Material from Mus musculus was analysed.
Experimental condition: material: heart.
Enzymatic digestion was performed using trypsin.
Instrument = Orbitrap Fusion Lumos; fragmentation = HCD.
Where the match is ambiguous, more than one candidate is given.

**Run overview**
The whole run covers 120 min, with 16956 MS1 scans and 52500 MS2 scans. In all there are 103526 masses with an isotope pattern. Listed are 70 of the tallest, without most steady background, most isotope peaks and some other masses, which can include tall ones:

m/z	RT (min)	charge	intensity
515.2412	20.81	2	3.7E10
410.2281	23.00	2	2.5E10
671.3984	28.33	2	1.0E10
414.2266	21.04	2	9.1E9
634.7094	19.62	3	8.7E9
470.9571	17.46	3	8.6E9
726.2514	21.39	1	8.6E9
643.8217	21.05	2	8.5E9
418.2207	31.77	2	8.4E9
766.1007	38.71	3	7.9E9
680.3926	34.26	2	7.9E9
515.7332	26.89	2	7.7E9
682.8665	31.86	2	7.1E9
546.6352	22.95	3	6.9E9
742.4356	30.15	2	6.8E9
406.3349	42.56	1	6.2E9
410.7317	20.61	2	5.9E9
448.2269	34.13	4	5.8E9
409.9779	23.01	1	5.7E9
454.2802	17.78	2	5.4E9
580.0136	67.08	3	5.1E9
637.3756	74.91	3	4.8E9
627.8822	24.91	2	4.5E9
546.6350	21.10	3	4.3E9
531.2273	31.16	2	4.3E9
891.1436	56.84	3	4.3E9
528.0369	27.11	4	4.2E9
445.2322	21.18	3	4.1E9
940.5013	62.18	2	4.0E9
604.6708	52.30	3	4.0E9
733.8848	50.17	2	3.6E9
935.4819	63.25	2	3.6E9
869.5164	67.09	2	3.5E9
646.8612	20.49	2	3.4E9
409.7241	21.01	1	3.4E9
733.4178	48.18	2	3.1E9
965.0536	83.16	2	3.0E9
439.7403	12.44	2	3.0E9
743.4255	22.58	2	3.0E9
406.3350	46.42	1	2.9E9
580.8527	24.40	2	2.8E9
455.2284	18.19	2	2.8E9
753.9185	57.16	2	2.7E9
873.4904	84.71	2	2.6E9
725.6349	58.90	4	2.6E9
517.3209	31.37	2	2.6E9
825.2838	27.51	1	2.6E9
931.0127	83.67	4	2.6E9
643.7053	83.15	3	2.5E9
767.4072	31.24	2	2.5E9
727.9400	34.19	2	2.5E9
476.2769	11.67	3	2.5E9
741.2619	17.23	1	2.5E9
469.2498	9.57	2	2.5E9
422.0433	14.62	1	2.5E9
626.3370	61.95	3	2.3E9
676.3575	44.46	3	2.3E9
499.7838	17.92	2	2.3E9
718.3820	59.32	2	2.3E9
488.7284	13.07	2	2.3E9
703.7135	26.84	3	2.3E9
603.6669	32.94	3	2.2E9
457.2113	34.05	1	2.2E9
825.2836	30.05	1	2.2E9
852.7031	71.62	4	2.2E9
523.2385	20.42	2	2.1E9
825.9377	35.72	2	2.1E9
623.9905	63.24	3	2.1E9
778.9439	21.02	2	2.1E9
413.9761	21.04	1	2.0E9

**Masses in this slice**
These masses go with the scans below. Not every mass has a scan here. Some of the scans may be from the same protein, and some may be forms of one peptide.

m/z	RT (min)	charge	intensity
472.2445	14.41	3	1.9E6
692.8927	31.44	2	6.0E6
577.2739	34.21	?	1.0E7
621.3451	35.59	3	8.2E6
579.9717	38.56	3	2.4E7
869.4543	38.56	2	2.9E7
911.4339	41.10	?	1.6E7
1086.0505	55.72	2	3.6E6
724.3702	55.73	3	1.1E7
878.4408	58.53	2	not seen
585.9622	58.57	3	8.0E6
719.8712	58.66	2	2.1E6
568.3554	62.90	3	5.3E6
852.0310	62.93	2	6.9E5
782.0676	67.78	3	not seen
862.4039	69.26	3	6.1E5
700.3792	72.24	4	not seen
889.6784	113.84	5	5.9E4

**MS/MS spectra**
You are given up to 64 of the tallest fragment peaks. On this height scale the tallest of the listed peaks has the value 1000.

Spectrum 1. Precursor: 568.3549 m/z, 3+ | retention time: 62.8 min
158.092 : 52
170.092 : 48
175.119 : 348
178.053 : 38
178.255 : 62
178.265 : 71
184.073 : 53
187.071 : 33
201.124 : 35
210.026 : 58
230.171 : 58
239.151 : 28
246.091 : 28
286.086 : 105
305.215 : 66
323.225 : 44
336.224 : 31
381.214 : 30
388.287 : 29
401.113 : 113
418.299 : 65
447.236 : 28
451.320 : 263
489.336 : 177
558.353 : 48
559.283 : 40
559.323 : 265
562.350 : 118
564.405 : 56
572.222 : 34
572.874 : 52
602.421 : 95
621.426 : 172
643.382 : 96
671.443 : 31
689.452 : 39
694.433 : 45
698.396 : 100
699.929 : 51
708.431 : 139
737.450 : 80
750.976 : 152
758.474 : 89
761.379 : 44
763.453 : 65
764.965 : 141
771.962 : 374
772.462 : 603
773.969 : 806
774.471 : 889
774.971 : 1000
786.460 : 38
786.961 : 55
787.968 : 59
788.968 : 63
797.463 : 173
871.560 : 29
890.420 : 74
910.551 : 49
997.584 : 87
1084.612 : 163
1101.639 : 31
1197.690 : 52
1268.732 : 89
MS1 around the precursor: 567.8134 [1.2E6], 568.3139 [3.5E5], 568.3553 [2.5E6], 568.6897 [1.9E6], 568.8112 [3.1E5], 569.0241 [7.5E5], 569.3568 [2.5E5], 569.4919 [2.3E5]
Candidate: [+304.2071]-LAISSIVRPSSIR - near certain
Source protein: Phosphatidate cytidylyltransferase, mitochondrial (Tamm41, Q3TUH1)
Fragment matches: 158.092 -> y1-NH3 | 175.119 -> y1 | 305.215 -> whole tag | 418.299 -> b1 | 489.336 -> b2 | 559.323 -> y5 | 562.350 -> precursor-H2O+++ | 572.874 -> b8++ | 602.421 -> b3 | 643.382 -> y12++ | 671.443 -> b4-H2O | 689.452 -> b4 | 698.396 -> y6-NH3 | 708.431 -> b11++ | 758.474 -> b5-H2O | 797.463 -> y7-NH3 | 871.560 -> b6-H2O | 910.551 -> y8-NH3 | 997.584 -> y9-NH3 | 1084.612 -> y10-NH3 | 1101.639 -> y10 | 1197.690 -> y11-NH3 | 1268.732 -> y12-NH3

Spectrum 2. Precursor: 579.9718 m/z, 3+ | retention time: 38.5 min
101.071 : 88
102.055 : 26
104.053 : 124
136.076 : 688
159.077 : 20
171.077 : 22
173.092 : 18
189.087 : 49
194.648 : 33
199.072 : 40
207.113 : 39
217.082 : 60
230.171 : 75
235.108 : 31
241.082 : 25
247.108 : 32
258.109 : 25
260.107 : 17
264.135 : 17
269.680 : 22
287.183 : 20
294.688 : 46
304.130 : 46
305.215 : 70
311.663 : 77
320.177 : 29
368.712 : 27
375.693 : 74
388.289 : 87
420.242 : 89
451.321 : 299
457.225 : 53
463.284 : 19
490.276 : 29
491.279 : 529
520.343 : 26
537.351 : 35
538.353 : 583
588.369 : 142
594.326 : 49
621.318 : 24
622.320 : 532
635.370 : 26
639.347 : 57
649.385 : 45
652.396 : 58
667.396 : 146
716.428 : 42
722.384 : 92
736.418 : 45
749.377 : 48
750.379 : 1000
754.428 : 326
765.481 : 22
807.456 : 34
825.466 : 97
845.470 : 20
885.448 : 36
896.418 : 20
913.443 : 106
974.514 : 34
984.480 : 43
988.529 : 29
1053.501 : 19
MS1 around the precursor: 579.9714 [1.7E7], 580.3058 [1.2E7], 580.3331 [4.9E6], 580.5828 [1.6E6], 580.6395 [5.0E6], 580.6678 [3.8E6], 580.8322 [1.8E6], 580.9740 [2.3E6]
Candidate: [+304.2071]-DAMQYASESK[+304.2071] - near certain
Source protein: Clathrin heavy chain 1 (Cltc, Q68FD5)
Fragment matches: 101.071 -> Imm-Q | 102.055 -> Imm-E | 104.053 -> Imm-M | 136.076 -> Imm-Y | 159.077 -> internal-AS | 189.087 -> internal-SE-CO | 199.072 -> internal-SE-H2O | 207.113 -> internal-YA-CO | 217.082 -> internal-SE | 235.108 -> internal-YA | 260.107 -> internal-MQ | 269.680 -> y2++ | 305.215 -> whole tag | 368.712 -> y4-H2O++ | 420.242 -> b1 | 451.321 -> y1 | 463.284 -> a2 | 491.279 -> b2 | 520.343 -> y2-H2O | 538.353 -> y2 | 594.326 -> a3 | 622.320 -> b3 | 649.385 -> y3-H2O | 667.396 -> y3 | 722.384 -> a4 | 736.418 -> y4-H2O | 750.379 -> b4 | 754.428 -> y4 | 807.456 -> y5-H2O | 825.466 -> y5 | 885.448 -> a5 | 896.418 -> b5-NH3 | 913.443 -> b5 | 984.480 -> b6 | 988.529 -> y6 | 1053.501 -> b7-H2O

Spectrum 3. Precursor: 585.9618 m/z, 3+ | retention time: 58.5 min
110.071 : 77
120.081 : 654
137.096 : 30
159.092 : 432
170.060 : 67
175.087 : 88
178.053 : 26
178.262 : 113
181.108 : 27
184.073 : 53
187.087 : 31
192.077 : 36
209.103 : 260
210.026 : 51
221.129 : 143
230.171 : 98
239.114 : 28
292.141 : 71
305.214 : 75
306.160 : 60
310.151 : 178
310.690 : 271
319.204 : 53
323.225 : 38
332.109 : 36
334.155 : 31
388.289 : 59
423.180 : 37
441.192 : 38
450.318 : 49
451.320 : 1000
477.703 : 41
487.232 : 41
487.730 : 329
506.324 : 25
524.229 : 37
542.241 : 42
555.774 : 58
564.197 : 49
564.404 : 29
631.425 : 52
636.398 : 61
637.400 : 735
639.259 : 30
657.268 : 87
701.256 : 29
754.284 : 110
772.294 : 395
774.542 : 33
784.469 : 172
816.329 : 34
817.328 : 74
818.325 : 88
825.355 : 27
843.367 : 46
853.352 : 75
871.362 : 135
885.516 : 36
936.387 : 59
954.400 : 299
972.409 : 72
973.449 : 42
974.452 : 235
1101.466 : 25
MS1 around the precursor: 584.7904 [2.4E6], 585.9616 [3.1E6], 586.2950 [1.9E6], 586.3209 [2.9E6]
Candidate: AHTMTDDVTFWK[+304.2071] - near certain
Source protein: Clathrin heavy chain 1 (Cltc, Q68FD5)
Fragment matches: 110.071 -> Imm-H | 120.081 -> Imm-F | 159.092 -> Imm-W | 181.108 -> a2 | 209.103 -> b2 | 239.114 -> internal-HT | 292.141 -> b3-H2O | 305.214 -> whole tag | 306.160 -> internal-FW-CO | 310.151 -> b3 | 310.690 -> y2-NH3++ | 319.204 -> y2++ | 332.109 -> internal-TDD | 334.155 -> internal-FW | 423.180 -> b4-H2O | 441.192 -> b4 | 451.320 -> y1 | 477.703 -> b9-H2O++ | 524.229 -> b5-H2O | 542.241 -> b5 | 637.400 -> y2 | 639.259 -> b6-H2O | 657.268 -> b6 | 754.284 -> b7-H2O | 772.294 -> b7 | 784.469 -> y3 | 843.367 -> a8 | 853.352 -> b8-H2O | 871.362 -> b8 | 885.516 -> y4 | 954.400 -> b9-H2O | 972.409 -> b9 | 1101.466 -> b10-H2O

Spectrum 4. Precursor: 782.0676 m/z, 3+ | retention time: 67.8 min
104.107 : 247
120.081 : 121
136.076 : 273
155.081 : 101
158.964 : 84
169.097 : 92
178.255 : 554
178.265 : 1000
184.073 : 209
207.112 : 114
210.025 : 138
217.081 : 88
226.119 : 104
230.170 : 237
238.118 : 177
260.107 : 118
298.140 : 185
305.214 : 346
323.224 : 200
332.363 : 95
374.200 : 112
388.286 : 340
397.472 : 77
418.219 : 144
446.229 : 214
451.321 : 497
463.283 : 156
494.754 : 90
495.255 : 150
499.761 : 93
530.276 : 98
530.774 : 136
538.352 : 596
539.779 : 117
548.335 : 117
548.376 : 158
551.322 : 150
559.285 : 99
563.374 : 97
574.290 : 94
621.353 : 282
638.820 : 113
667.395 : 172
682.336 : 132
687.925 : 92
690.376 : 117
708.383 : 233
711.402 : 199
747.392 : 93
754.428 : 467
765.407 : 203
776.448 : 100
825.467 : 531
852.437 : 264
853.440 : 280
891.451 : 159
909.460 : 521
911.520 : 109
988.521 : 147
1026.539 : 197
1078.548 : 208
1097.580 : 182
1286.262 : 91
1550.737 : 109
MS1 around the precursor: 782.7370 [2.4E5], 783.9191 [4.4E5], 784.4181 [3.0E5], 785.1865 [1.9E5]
Compared with scan 2, the neutral mass is about 606.29 Da heavier. The peaks in common include scan 2's y1, y2, y3, y4, y5 and y6. Moved by the same mass: scan 2's b1 to 1026.539 (b6 here), b2 to 1097.580 (b7 here).
Candidate: DSLYK[+304.2071]DAMQYASESK[+304.2071] - very likely
Source protein: Clathrin heavy chain 1 (Cltc, Q68FD5)
Fragment matches: 136.076 -> Imm-Y | 298.140 -> b3-H2O | 305.214 -> whole tag | 451.321 -> y1 | 538.352 -> y2 | 667.395 -> y3 | 711.402 -> internal-YK[+304.2071]D | 754.428 -> y4 | 825.467 -> y5 | 911.520 -> b5 | 988.521 -> y6 | 1026.539 -> b6 | 1097.580 -> b7

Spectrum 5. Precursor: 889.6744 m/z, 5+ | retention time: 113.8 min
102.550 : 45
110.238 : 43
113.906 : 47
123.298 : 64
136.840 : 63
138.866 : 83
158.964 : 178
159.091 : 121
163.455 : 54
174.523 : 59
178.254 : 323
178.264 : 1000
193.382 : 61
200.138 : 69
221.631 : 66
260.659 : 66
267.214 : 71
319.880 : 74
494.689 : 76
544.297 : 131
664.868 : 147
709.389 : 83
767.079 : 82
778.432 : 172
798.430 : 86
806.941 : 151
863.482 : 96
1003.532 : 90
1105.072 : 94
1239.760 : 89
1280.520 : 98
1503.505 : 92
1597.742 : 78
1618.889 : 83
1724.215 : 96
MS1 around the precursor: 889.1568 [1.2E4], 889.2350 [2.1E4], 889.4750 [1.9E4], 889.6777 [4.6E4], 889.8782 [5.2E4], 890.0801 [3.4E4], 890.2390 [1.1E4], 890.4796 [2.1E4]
Candidate: [+304.2071]-FQEHLQLQNLGINPANIGFSTLTMESDK[+304.2071]FIC[+57.0215]IR with an M+1 precursor - long shot; or [+304.2071]-FQEHLQLQNLGINPAN[+0.9840]IGFSTLTMESDK[+304.2071]FIC[+57.0215]IR - long shot; or [+304.2071]-FQEHLQLQNLGIN[+0.9840]PANIGFSTLTMESDK[+304.2071]FIC[+57.0215]IR - long shot
The extra dalton could be deamidation or an isotope peak.
Source protein: Clathrin heavy chain 1 (Cltc, Q68FD5), if the peptide is right
Fragment matches under the best match: 544.297 -> b6++ | 664.868 -> b8++ | 709.389 -> b3 | 778.432 -> b10++ | 798.430 -> b11-NH3++ | 806.941 -> b11++ | 863.482 -> b12++ | 1105.072 -> y16++

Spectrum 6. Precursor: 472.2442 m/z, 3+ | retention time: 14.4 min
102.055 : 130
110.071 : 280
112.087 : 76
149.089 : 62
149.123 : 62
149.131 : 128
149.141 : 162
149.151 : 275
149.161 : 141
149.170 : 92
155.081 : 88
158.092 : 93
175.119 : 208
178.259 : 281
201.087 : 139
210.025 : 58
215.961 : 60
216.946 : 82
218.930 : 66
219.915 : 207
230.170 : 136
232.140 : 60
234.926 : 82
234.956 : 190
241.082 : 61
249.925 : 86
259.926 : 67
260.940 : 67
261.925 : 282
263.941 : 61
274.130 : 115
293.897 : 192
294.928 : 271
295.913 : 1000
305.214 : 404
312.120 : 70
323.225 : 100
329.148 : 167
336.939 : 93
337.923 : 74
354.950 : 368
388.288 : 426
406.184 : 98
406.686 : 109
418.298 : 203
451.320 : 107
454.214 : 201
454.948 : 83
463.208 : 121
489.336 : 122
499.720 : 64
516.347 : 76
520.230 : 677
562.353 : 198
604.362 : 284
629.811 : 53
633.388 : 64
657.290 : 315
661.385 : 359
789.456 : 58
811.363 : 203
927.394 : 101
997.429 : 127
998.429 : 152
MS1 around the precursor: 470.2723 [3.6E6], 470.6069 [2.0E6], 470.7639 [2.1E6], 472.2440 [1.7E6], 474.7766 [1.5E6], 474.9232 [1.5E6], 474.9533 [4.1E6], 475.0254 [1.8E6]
Candidate: [+304.2071]-LADGPHGC[+57.0215]AGR - near certain
Source protein: Soluble scavenger receptor cysteine-rich domain-containing protein SSC5D (Ssc5d, Q8BV57)
Fragment matches: 110.071 -> Imm-H | 112.087 -> Imm-R-NH3 | 158.092 -> y1-NH3 | 175.119 -> y1 | 232.140 -> y2 | 305.214 -> whole tag | 329.148 -> y6++ | 406.184 -> y8++ | 418.298 -> b1 | 463.208 -> y4 | 489.336 -> b2 | 520.230 -> y5 | 604.362 -> b3 | 633.388 -> a4 | 657.290 -> y6 | 661.385 -> b4 | 811.363 -> y8 | 997.429 -> y10 | 998.429 -> y10 isotope

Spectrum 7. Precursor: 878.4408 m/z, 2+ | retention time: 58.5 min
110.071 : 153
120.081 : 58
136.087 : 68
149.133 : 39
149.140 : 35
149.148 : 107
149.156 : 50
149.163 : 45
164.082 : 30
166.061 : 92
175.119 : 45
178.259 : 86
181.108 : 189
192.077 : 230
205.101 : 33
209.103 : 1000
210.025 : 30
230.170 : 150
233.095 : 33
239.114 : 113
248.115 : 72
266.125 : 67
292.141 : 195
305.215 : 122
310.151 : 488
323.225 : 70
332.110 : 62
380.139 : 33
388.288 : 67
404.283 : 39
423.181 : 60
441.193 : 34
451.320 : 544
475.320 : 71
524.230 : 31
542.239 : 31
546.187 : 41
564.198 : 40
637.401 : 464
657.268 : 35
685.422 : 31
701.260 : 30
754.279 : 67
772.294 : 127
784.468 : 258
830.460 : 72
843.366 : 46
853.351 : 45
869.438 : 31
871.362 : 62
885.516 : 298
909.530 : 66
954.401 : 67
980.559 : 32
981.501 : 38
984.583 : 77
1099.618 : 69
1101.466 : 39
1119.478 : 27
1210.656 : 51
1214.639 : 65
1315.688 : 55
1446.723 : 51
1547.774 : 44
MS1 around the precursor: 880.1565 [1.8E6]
The same neutral mass as scan 3, at another charge and at about the same time. The peaks in common include that scan's b5, b6, b7, b8, y1, y2, y3 and y4.
Candidate: AHTMTDDVTFWK[+304.2071] - near certain
Source protein: Clathrin heavy chain 1 (Cltc, Q68FD5)
Fragment matches: 110.071 -> Imm-H | 120.081 -> Imm-F | 181.108 -> a2 | 205.101 -> internal-TM-CO | 209.103 -> b2 | 233.095 -> internal-TM | 239.114 -> internal-HT | 292.141 -> b3-H2O | 305.215 -> whole tag | 310.151 -> b3 | 332.110 -> internal-TDD | 423.181 -> b4-H2O | 441.193 -> b4 | 451.320 -> y1 | 524.230 -> b5-H2O | 542.239 -> b5 | 637.401 -> y2 | 657.268 -> b6 | 754.279 -> b7-H2O | 772.294 -> b7 | 784.468 -> y3 | 843.366 -> a8 | 853.351 -> b8-H2O | 869.438 -> precursor-H2O++ | 871.362 -> b8 | 885.516 -> y4 | 954.401 -> b9-H2O | 984.583 -> y5 | 1099.618 -> y6 | 1101.466 -> b10-H2O | 1119.478 -> b10 | 1214.639 -> y7 | 1315.688 -> y8 | 1446.723 -> y9 | 1547.774 -> y10

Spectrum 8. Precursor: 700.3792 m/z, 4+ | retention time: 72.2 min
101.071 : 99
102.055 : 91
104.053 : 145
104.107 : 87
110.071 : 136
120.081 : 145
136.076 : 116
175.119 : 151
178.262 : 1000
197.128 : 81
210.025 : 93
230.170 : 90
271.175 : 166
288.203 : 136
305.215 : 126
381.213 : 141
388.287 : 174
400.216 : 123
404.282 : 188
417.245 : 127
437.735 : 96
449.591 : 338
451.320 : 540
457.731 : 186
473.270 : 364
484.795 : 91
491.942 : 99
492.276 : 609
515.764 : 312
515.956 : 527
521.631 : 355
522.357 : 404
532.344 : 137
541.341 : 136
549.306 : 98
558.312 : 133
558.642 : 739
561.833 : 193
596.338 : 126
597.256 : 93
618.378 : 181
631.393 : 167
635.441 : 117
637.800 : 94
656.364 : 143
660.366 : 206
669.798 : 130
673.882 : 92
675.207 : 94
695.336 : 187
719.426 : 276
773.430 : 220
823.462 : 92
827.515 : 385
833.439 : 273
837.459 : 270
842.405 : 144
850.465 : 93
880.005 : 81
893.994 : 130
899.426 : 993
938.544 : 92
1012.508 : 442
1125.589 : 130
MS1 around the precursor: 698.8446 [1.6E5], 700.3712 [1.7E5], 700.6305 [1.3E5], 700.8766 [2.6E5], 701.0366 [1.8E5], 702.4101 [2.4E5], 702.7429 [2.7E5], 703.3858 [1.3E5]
Candidate: [+304.2071]-VHEEDK[+304.2071]AGAQLIGFYDEIR - near certain
Source protein: Inter-alpha-trypsin inhibitor heavy chain H5 (Itih5, Q8BJD1)
Fragment matches: 101.071 -> Imm-Q | 102.055 -> Imm-E | 110.071 -> Imm-H | 120.081 -> Imm-F | 136.076 -> Imm-Y | 175.119 -> y1 | 271.175 -> b2++ | 288.203 -> y2 | 305.215 -> whole tag | 400.216 -> b4++ | 404.282 -> b1 | 417.245 -> y3 | 449.591 -> b6+++ | 457.731 -> b5++ | 473.270 -> b7+++ | 492.276 -> b8+++ | 515.956 -> b9+++ | 541.341 -> b2 | 558.642 -> b10+++ | 596.338 -> b11+++ | 673.882 -> b6++ | 695.336 -> y5 | 773.430 -> b9++ | 837.459 -> b10++ | 842.405 -> y6 | 893.994 -> b11++ | 899.426 -> y7 | 1012.508 -> y8 | 1125.589 -> y9

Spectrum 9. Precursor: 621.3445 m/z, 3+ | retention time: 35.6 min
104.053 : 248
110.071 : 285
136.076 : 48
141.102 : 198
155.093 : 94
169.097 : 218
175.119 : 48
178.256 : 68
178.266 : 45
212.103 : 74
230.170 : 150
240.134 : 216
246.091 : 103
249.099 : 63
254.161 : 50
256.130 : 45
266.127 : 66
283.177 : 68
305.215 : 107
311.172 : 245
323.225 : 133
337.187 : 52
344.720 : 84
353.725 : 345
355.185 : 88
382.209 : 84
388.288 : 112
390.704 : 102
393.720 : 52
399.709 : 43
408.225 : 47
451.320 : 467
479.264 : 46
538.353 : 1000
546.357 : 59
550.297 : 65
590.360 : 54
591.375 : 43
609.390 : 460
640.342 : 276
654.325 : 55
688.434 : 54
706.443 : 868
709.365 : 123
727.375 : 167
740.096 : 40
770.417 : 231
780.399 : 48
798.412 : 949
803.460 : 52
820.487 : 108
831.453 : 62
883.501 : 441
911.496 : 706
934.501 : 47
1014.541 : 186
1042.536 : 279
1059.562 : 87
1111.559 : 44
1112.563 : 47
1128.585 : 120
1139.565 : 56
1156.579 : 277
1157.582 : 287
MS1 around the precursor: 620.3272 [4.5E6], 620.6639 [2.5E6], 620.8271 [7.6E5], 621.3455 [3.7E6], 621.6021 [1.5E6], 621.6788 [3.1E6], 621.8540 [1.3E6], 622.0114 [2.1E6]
Candidate: RPISADSAIMNPASK[+304.2071] - near certain
Source protein: Clathrin heavy chain 1 (Cltc, Q68FD5)
Fragment matches: 104.053 -> Imm-M | 141.102 -> internal-PA-CO | 169.097 -> internal-PA | 175.119 -> b3-H2O++ | 212.103 -> internal-NP | 246.091 -> internal-MN | 254.161 -> b2 | 256.130 -> internal-PAS | 305.215 -> whole tag | 344.720 -> y4-H2O++ | 353.725 -> y4++ | 355.185 -> b7-H2O++ | 390.704 -> b8-H2O++ | 399.709 -> b8++ | 451.320 -> y1 | 538.353 -> y2 | 591.375 -> y3-H2O | 609.390 -> y3 | 640.342 -> b6 | 654.325 -> b13-NH3++ | 688.434 -> y4-H2O | 706.443 -> y4 | 709.365 -> b7-H2O | 727.375 -> b7 | 770.417 -> a8 | 780.399 -> b8-H2O | 798.412 -> b8 | 803.460 -> y5-NH3 | 820.487 -> y5 | 883.501 -> a9 | 911.496 -> b9 | 934.501 -> y6-NH3 | 1014.541 -> a10 | 1042.536 -> b10 | 1128.585 -> a11 | 1156.579 -> b11 | 1157.582 -> b11 isotope

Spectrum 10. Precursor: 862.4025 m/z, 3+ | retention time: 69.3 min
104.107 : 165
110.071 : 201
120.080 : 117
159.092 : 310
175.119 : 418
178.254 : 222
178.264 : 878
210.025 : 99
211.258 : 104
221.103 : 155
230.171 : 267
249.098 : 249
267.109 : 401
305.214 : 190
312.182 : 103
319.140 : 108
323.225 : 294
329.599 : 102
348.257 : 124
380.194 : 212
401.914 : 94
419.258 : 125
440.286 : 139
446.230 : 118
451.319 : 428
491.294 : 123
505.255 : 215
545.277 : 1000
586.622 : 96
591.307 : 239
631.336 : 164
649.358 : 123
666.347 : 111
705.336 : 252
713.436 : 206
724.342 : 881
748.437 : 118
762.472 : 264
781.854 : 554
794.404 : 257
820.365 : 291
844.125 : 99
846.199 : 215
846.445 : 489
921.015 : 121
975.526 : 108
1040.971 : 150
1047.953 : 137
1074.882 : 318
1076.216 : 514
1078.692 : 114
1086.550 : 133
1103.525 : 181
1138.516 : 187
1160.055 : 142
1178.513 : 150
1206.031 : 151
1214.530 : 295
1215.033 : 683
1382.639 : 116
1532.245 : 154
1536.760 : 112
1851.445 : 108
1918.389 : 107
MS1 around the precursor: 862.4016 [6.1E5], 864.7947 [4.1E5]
Candidate: [+304.2071]-WGTVC[+57.0215]DDGWDLRDAEVAC[+57.0215]R - near certain
Source protein: Soluble scavenger receptor cysteine-rich domain-containing protein SSC5D (Ssc5d, Q8BV57)
Fragment matches: 159.092 -> Imm-W | 175.119 -> y1 | 305.214 -> whole tag | 491.294 -> b1 | 505.255 -> y4 | 545.277 -> y9++ | 649.358 -> b3 | 705.336 -> y6 | 724.342 -> y12++ | 748.437 -> b4 | 781.854 -> y13++ | 820.365 -> y7 | 1040.971 -> b15++ | 1047.953 -> y18++ | 1138.516 -> b7 | 1206.031 -> b18++

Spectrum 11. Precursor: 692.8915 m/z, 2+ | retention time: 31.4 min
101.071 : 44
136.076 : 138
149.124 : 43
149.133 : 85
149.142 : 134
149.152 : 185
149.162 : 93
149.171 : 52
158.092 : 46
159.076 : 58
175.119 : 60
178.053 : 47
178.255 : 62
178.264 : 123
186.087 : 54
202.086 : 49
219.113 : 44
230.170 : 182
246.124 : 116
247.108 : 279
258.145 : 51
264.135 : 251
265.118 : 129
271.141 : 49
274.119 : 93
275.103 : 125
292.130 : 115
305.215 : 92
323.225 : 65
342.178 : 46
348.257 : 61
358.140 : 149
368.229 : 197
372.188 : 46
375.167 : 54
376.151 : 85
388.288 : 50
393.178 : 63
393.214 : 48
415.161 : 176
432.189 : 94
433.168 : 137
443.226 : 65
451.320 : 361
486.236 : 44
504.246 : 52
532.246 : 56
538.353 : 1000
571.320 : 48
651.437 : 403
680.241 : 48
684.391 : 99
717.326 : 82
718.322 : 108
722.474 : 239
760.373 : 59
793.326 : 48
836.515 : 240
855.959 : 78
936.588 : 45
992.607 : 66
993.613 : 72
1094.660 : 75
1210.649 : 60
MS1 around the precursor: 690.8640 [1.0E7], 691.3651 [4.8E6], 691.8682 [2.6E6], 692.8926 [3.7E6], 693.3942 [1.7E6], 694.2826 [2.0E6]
Candidate: QYTGVNAISK[+304.2071] - near certain
Source protein: Actin-related protein 3 (Actr3, Q99JY9)
Fragment matches: 101.071 -> a1 | 136.076 -> Imm-Y | 158.092 -> internal-NA-CO | 159.076 -> internal-TG | 186.087 -> internal-NA | 247.108 -> internal-YT-H2O | 258.145 -> internal-TGV | 264.135 -> a2 | 265.118 -> internal-YT | 271.141 -> internal-GVN | 274.119 -> b2-H2O | 275.103 -> b2-NH3 | 292.130 -> b2 | 305.215 -> whole tag | 342.178 -> internal-GVNA | 372.188 -> internal-TGVN | 375.167 -> b3-H2O | 376.151 -> b3-NH3 | 393.178 -> b3 | 432.189 -> b4-H2O | 433.168 -> b4-NH3 | 451.320 -> y1 | 532.246 -> b5-NH3 | 538.353 -> y2 | 651.437 -> y3 | 717.326 -> b7-NH3 | 722.474 -> y4 | 836.515 -> y5 | 992.607 -> y7 | 993.613 -> y7 isotope

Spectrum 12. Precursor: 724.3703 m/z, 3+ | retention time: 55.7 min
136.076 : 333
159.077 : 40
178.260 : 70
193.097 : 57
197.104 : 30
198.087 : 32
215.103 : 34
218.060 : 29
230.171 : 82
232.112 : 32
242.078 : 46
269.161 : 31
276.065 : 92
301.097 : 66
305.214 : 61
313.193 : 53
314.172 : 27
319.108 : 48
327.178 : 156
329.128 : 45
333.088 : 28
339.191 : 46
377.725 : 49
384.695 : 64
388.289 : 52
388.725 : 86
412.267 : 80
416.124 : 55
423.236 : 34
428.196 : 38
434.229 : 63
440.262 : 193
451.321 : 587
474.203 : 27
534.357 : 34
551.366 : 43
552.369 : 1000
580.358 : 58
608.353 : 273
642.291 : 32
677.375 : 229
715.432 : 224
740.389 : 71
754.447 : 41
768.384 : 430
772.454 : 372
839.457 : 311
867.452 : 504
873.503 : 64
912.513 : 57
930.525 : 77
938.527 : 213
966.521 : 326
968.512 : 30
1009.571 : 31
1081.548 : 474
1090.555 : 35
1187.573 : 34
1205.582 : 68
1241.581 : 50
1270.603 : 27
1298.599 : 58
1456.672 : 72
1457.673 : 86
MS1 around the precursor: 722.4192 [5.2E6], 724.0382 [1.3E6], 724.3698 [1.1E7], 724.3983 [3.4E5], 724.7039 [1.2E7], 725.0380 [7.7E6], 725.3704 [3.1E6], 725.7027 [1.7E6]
Candidate: [+42.0106]-AGRLPAC[+57.0215]VVDC[+57.0215]GTGYTK[+304.2071] - near certain
Source protein: Actin-related protein 3 (Actr3, Q99JY9)
Fragment matches: 136.076 -> Imm-Y | 159.077 -> internal-GT | 215.103 -> internal-VD | 218.060 -> internal-C[+57.0215]G | 269.161 -> b5++ | 276.065 -> internal-DC[+57.0215] | 301.097 -> internal-C[+57.0215]GT-H2O | 305.214 -> whole tag | 314.172 -> internal-VVD | 319.108 -> internal-C[+57.0215]GT | 327.178 -> b3 | 329.128 -> internal-PAC[+57.0215] | 333.088 -> internal-DC[+57.0215]G | 377.725 -> y4-H2O++ | 384.695 -> b7++ | 412.267 -> a4 | 423.236 -> b4-NH3 | 428.196 -> internal-PAC[+57.0215]V | 434.229 -> b8++ | 440.262 -> b4 | 451.321 -> y1 | 474.203 -> internal-C[+57.0215]VVD | 534.357 -> y2-H2O | 552.369 -> y2 | 580.358 -> a6 | 608.353 -> b6 | 642.291 -> internal-PAC[+57.0215]VVD | 715.432 -> y3 | 740.389 -> a7 | 754.447 -> y4-H2O | 768.384 -> b7 | 772.454 -> y4 | 839.457 -> a8 | 867.452 -> b8 | 873.503 -> y5 | 912.513 -> y6-H2O | 930.525 -> y6 | 938.527 -> a9 | 966.521 -> b9 | 1081.548 -> b10 | 1090.555 -> y7 | 1187.573 -> y8-H2O | 1205.582 -> y8 | 1241.581 -> b11 | 1270.603 -> a12 | 1298.599 -> b12 | 1456.672 -> b14 | 1457.673 -> b14 isotope

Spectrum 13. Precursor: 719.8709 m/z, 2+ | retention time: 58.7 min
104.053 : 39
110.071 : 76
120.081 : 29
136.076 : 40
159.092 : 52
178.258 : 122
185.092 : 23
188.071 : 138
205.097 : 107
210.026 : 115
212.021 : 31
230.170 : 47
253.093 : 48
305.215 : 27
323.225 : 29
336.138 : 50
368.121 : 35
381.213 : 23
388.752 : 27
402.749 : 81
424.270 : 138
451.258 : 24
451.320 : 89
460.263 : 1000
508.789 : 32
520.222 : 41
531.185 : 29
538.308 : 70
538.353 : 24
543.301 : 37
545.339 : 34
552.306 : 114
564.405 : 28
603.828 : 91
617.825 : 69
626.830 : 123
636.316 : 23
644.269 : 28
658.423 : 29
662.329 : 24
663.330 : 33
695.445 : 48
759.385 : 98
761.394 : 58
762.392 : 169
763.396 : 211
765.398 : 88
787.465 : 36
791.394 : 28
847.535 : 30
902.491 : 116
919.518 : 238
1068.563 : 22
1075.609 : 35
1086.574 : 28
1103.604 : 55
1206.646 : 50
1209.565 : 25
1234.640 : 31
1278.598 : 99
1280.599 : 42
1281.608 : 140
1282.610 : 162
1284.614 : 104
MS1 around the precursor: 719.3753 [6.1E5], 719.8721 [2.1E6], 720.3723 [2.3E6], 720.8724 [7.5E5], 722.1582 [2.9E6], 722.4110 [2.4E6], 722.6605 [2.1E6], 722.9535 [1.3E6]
Candidate: [+304.2071]-TRLEDPSMW - very likely
Source protein: Pro-neuropeptide Y (Npy, P57774)
Fragment matches: 104.053 -> Imm-M | 159.092 -> Imm-W | 185.092 -> internal-PS | 205.097 -> y1 | 305.215 -> whole tag | 336.138 -> y2 | 402.749 -> b4++ | 451.258 -> b5-H2O++ | 460.263 -> b5++ | 508.789 -> b6++ | 520.222 -> y4 | 543.301 -> b7-H2O++ | 545.339 -> b2-NH3 | 552.306 -> b7++ | 617.825 -> b8++ | 658.423 -> b3-NH3 | 787.465 -> b4-NH3 | 902.491 -> b5-NH3 | 919.518 -> b5 | 1075.609 -> a7 | 1086.574 -> b7-NH3 | 1103.604 -> b7 | 1206.646 -> a8 | 1234.640 -> b8

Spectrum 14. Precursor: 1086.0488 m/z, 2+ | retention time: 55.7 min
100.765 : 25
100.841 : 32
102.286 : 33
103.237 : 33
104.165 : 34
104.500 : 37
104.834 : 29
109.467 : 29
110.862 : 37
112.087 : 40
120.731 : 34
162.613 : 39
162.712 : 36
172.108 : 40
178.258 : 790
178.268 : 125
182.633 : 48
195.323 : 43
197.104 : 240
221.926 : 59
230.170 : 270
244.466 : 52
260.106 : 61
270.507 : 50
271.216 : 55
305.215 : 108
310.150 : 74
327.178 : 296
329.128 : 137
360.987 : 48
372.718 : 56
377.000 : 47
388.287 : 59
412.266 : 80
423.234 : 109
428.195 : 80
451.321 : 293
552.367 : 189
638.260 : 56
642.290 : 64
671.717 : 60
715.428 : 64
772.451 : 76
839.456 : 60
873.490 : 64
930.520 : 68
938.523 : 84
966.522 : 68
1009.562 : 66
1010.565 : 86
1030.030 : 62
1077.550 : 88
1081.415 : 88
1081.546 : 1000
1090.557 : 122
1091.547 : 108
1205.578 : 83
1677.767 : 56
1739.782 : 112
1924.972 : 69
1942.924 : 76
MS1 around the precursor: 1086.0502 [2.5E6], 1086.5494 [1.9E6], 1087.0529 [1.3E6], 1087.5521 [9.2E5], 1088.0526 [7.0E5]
Same neutral mass as scan 12, in a different charge state and at about the same time. Shared peaks include that scan's b10, y1, y2, y3, y4, y6, y7 and y8.
Candidate: [+42.0106]-AGRLPAC[+57.0215]VVDC[+57.0215]GTGYTK[+304.2071] - near certain
Source protein: Actin-related protein 3 (Actr3, Q99JY9)
Fragment matches: 112.087 -> Imm-R-NH3 | 305.215 -> whole tag | 310.150 -> b3-NH3 | 327.178 -> b3 | 329.128 -> internal-PAC[+57.0215] | 423.234 -> b4-NH3 | 428.195 -> internal-PAC[+57.0215]V | 451.321 -> y1 | 552.367 -> y2 | 642.290 -> internal-PAC[+57.0215]VVD | 715.428 -> y3 | 772.451 -> y4 | 930.520 -> y6 | 938.523 -> a9 | 966.522 -> b9 | 1081.546 -> b10 | 1090.557 -> y7 | 1205.578 -> y8

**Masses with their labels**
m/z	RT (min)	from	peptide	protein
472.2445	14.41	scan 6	[+304.2071]-LADGPHGC[+57.0215]AGR	Ssc5d
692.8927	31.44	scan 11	QYTGVNAISK[+304.2071]	Actr3
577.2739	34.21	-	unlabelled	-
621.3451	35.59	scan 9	RPISADSAIMNPASK[+304.2071]	Cltc
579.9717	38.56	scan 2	[+304.2071]-DAMQYASESK[+304.2071]	Cltc
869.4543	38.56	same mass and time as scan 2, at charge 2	[+304.2071]-DAMQYASESK[+304.2071]	Cltc
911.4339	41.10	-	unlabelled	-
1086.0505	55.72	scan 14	[+42.0106]-AGRLPAC[+57.0215]VVDC[+57.0215]GTGYTK[+304.2071]	Actr3
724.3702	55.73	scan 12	[+42.0106]-AGRLPAC[+57.0215]VVDC[+57.0215]GTGYTK[+304.2071]	Actr3
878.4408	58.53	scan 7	AHTMTDDVTFWK[+304.2071]	Cltc
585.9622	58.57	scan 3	AHTMTDDVTFWK[+304.2071]	Cltc
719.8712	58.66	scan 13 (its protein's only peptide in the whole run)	[+304.2071]-TRLEDPSMW	Npy (rests on one peptide)
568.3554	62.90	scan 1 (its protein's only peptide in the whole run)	[+304.2071]-LAISSIVRPSSIR	Tamm41 (rests on one peptide)
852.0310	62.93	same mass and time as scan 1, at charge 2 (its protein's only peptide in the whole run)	[+304.2071]-LAISSIVRPSSIR	Tamm41 (rests on one peptide)
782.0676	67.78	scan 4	DSLYK[+304.2071]DAMQYASESK[+304.2071]	Cltc
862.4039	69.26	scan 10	[+304.2071]-WGTVC[+57.0215]DDGWDLRDAEVAC[+57.0215]R	Ssc5d
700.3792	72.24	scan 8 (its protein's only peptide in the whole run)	[+304.2071]-VHEEDK[+304.2071]AGAQLIGFYDEIR	Itih5 (rests on one peptide)
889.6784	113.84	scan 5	[+304.2071]-FQEHLQLQNLGINPANIGFSTLTMESDK[+304.2071]FIC[+57.0215]IR with an M+1 precursor (only a guess)	Cltc, if the peptide is right

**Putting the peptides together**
- Scans 2, 3, 4, 7 and 9: 4 peptides of Clathrin heavy chain 1 (Cltc, Q68FD5). These scans cover residues 64-78, 101-112 and 1531-1545 of its 1675 residues. Scan 5 may belong here too.
- Scans 6 and 10: 2 peptides of Soluble scavenger receptor cysteine-rich domain-containing protein SSC5D (Ssc5d, Q8BV57). These scans cover residues 22-32 and 41-59 of its 1371 residues.
- Scans 11, 12 and 14: 2 peptides of Actin-related protein 3 (Actr3, Q99JY9). These scans cover residues 2-18 and 255-264 of its 418 residues.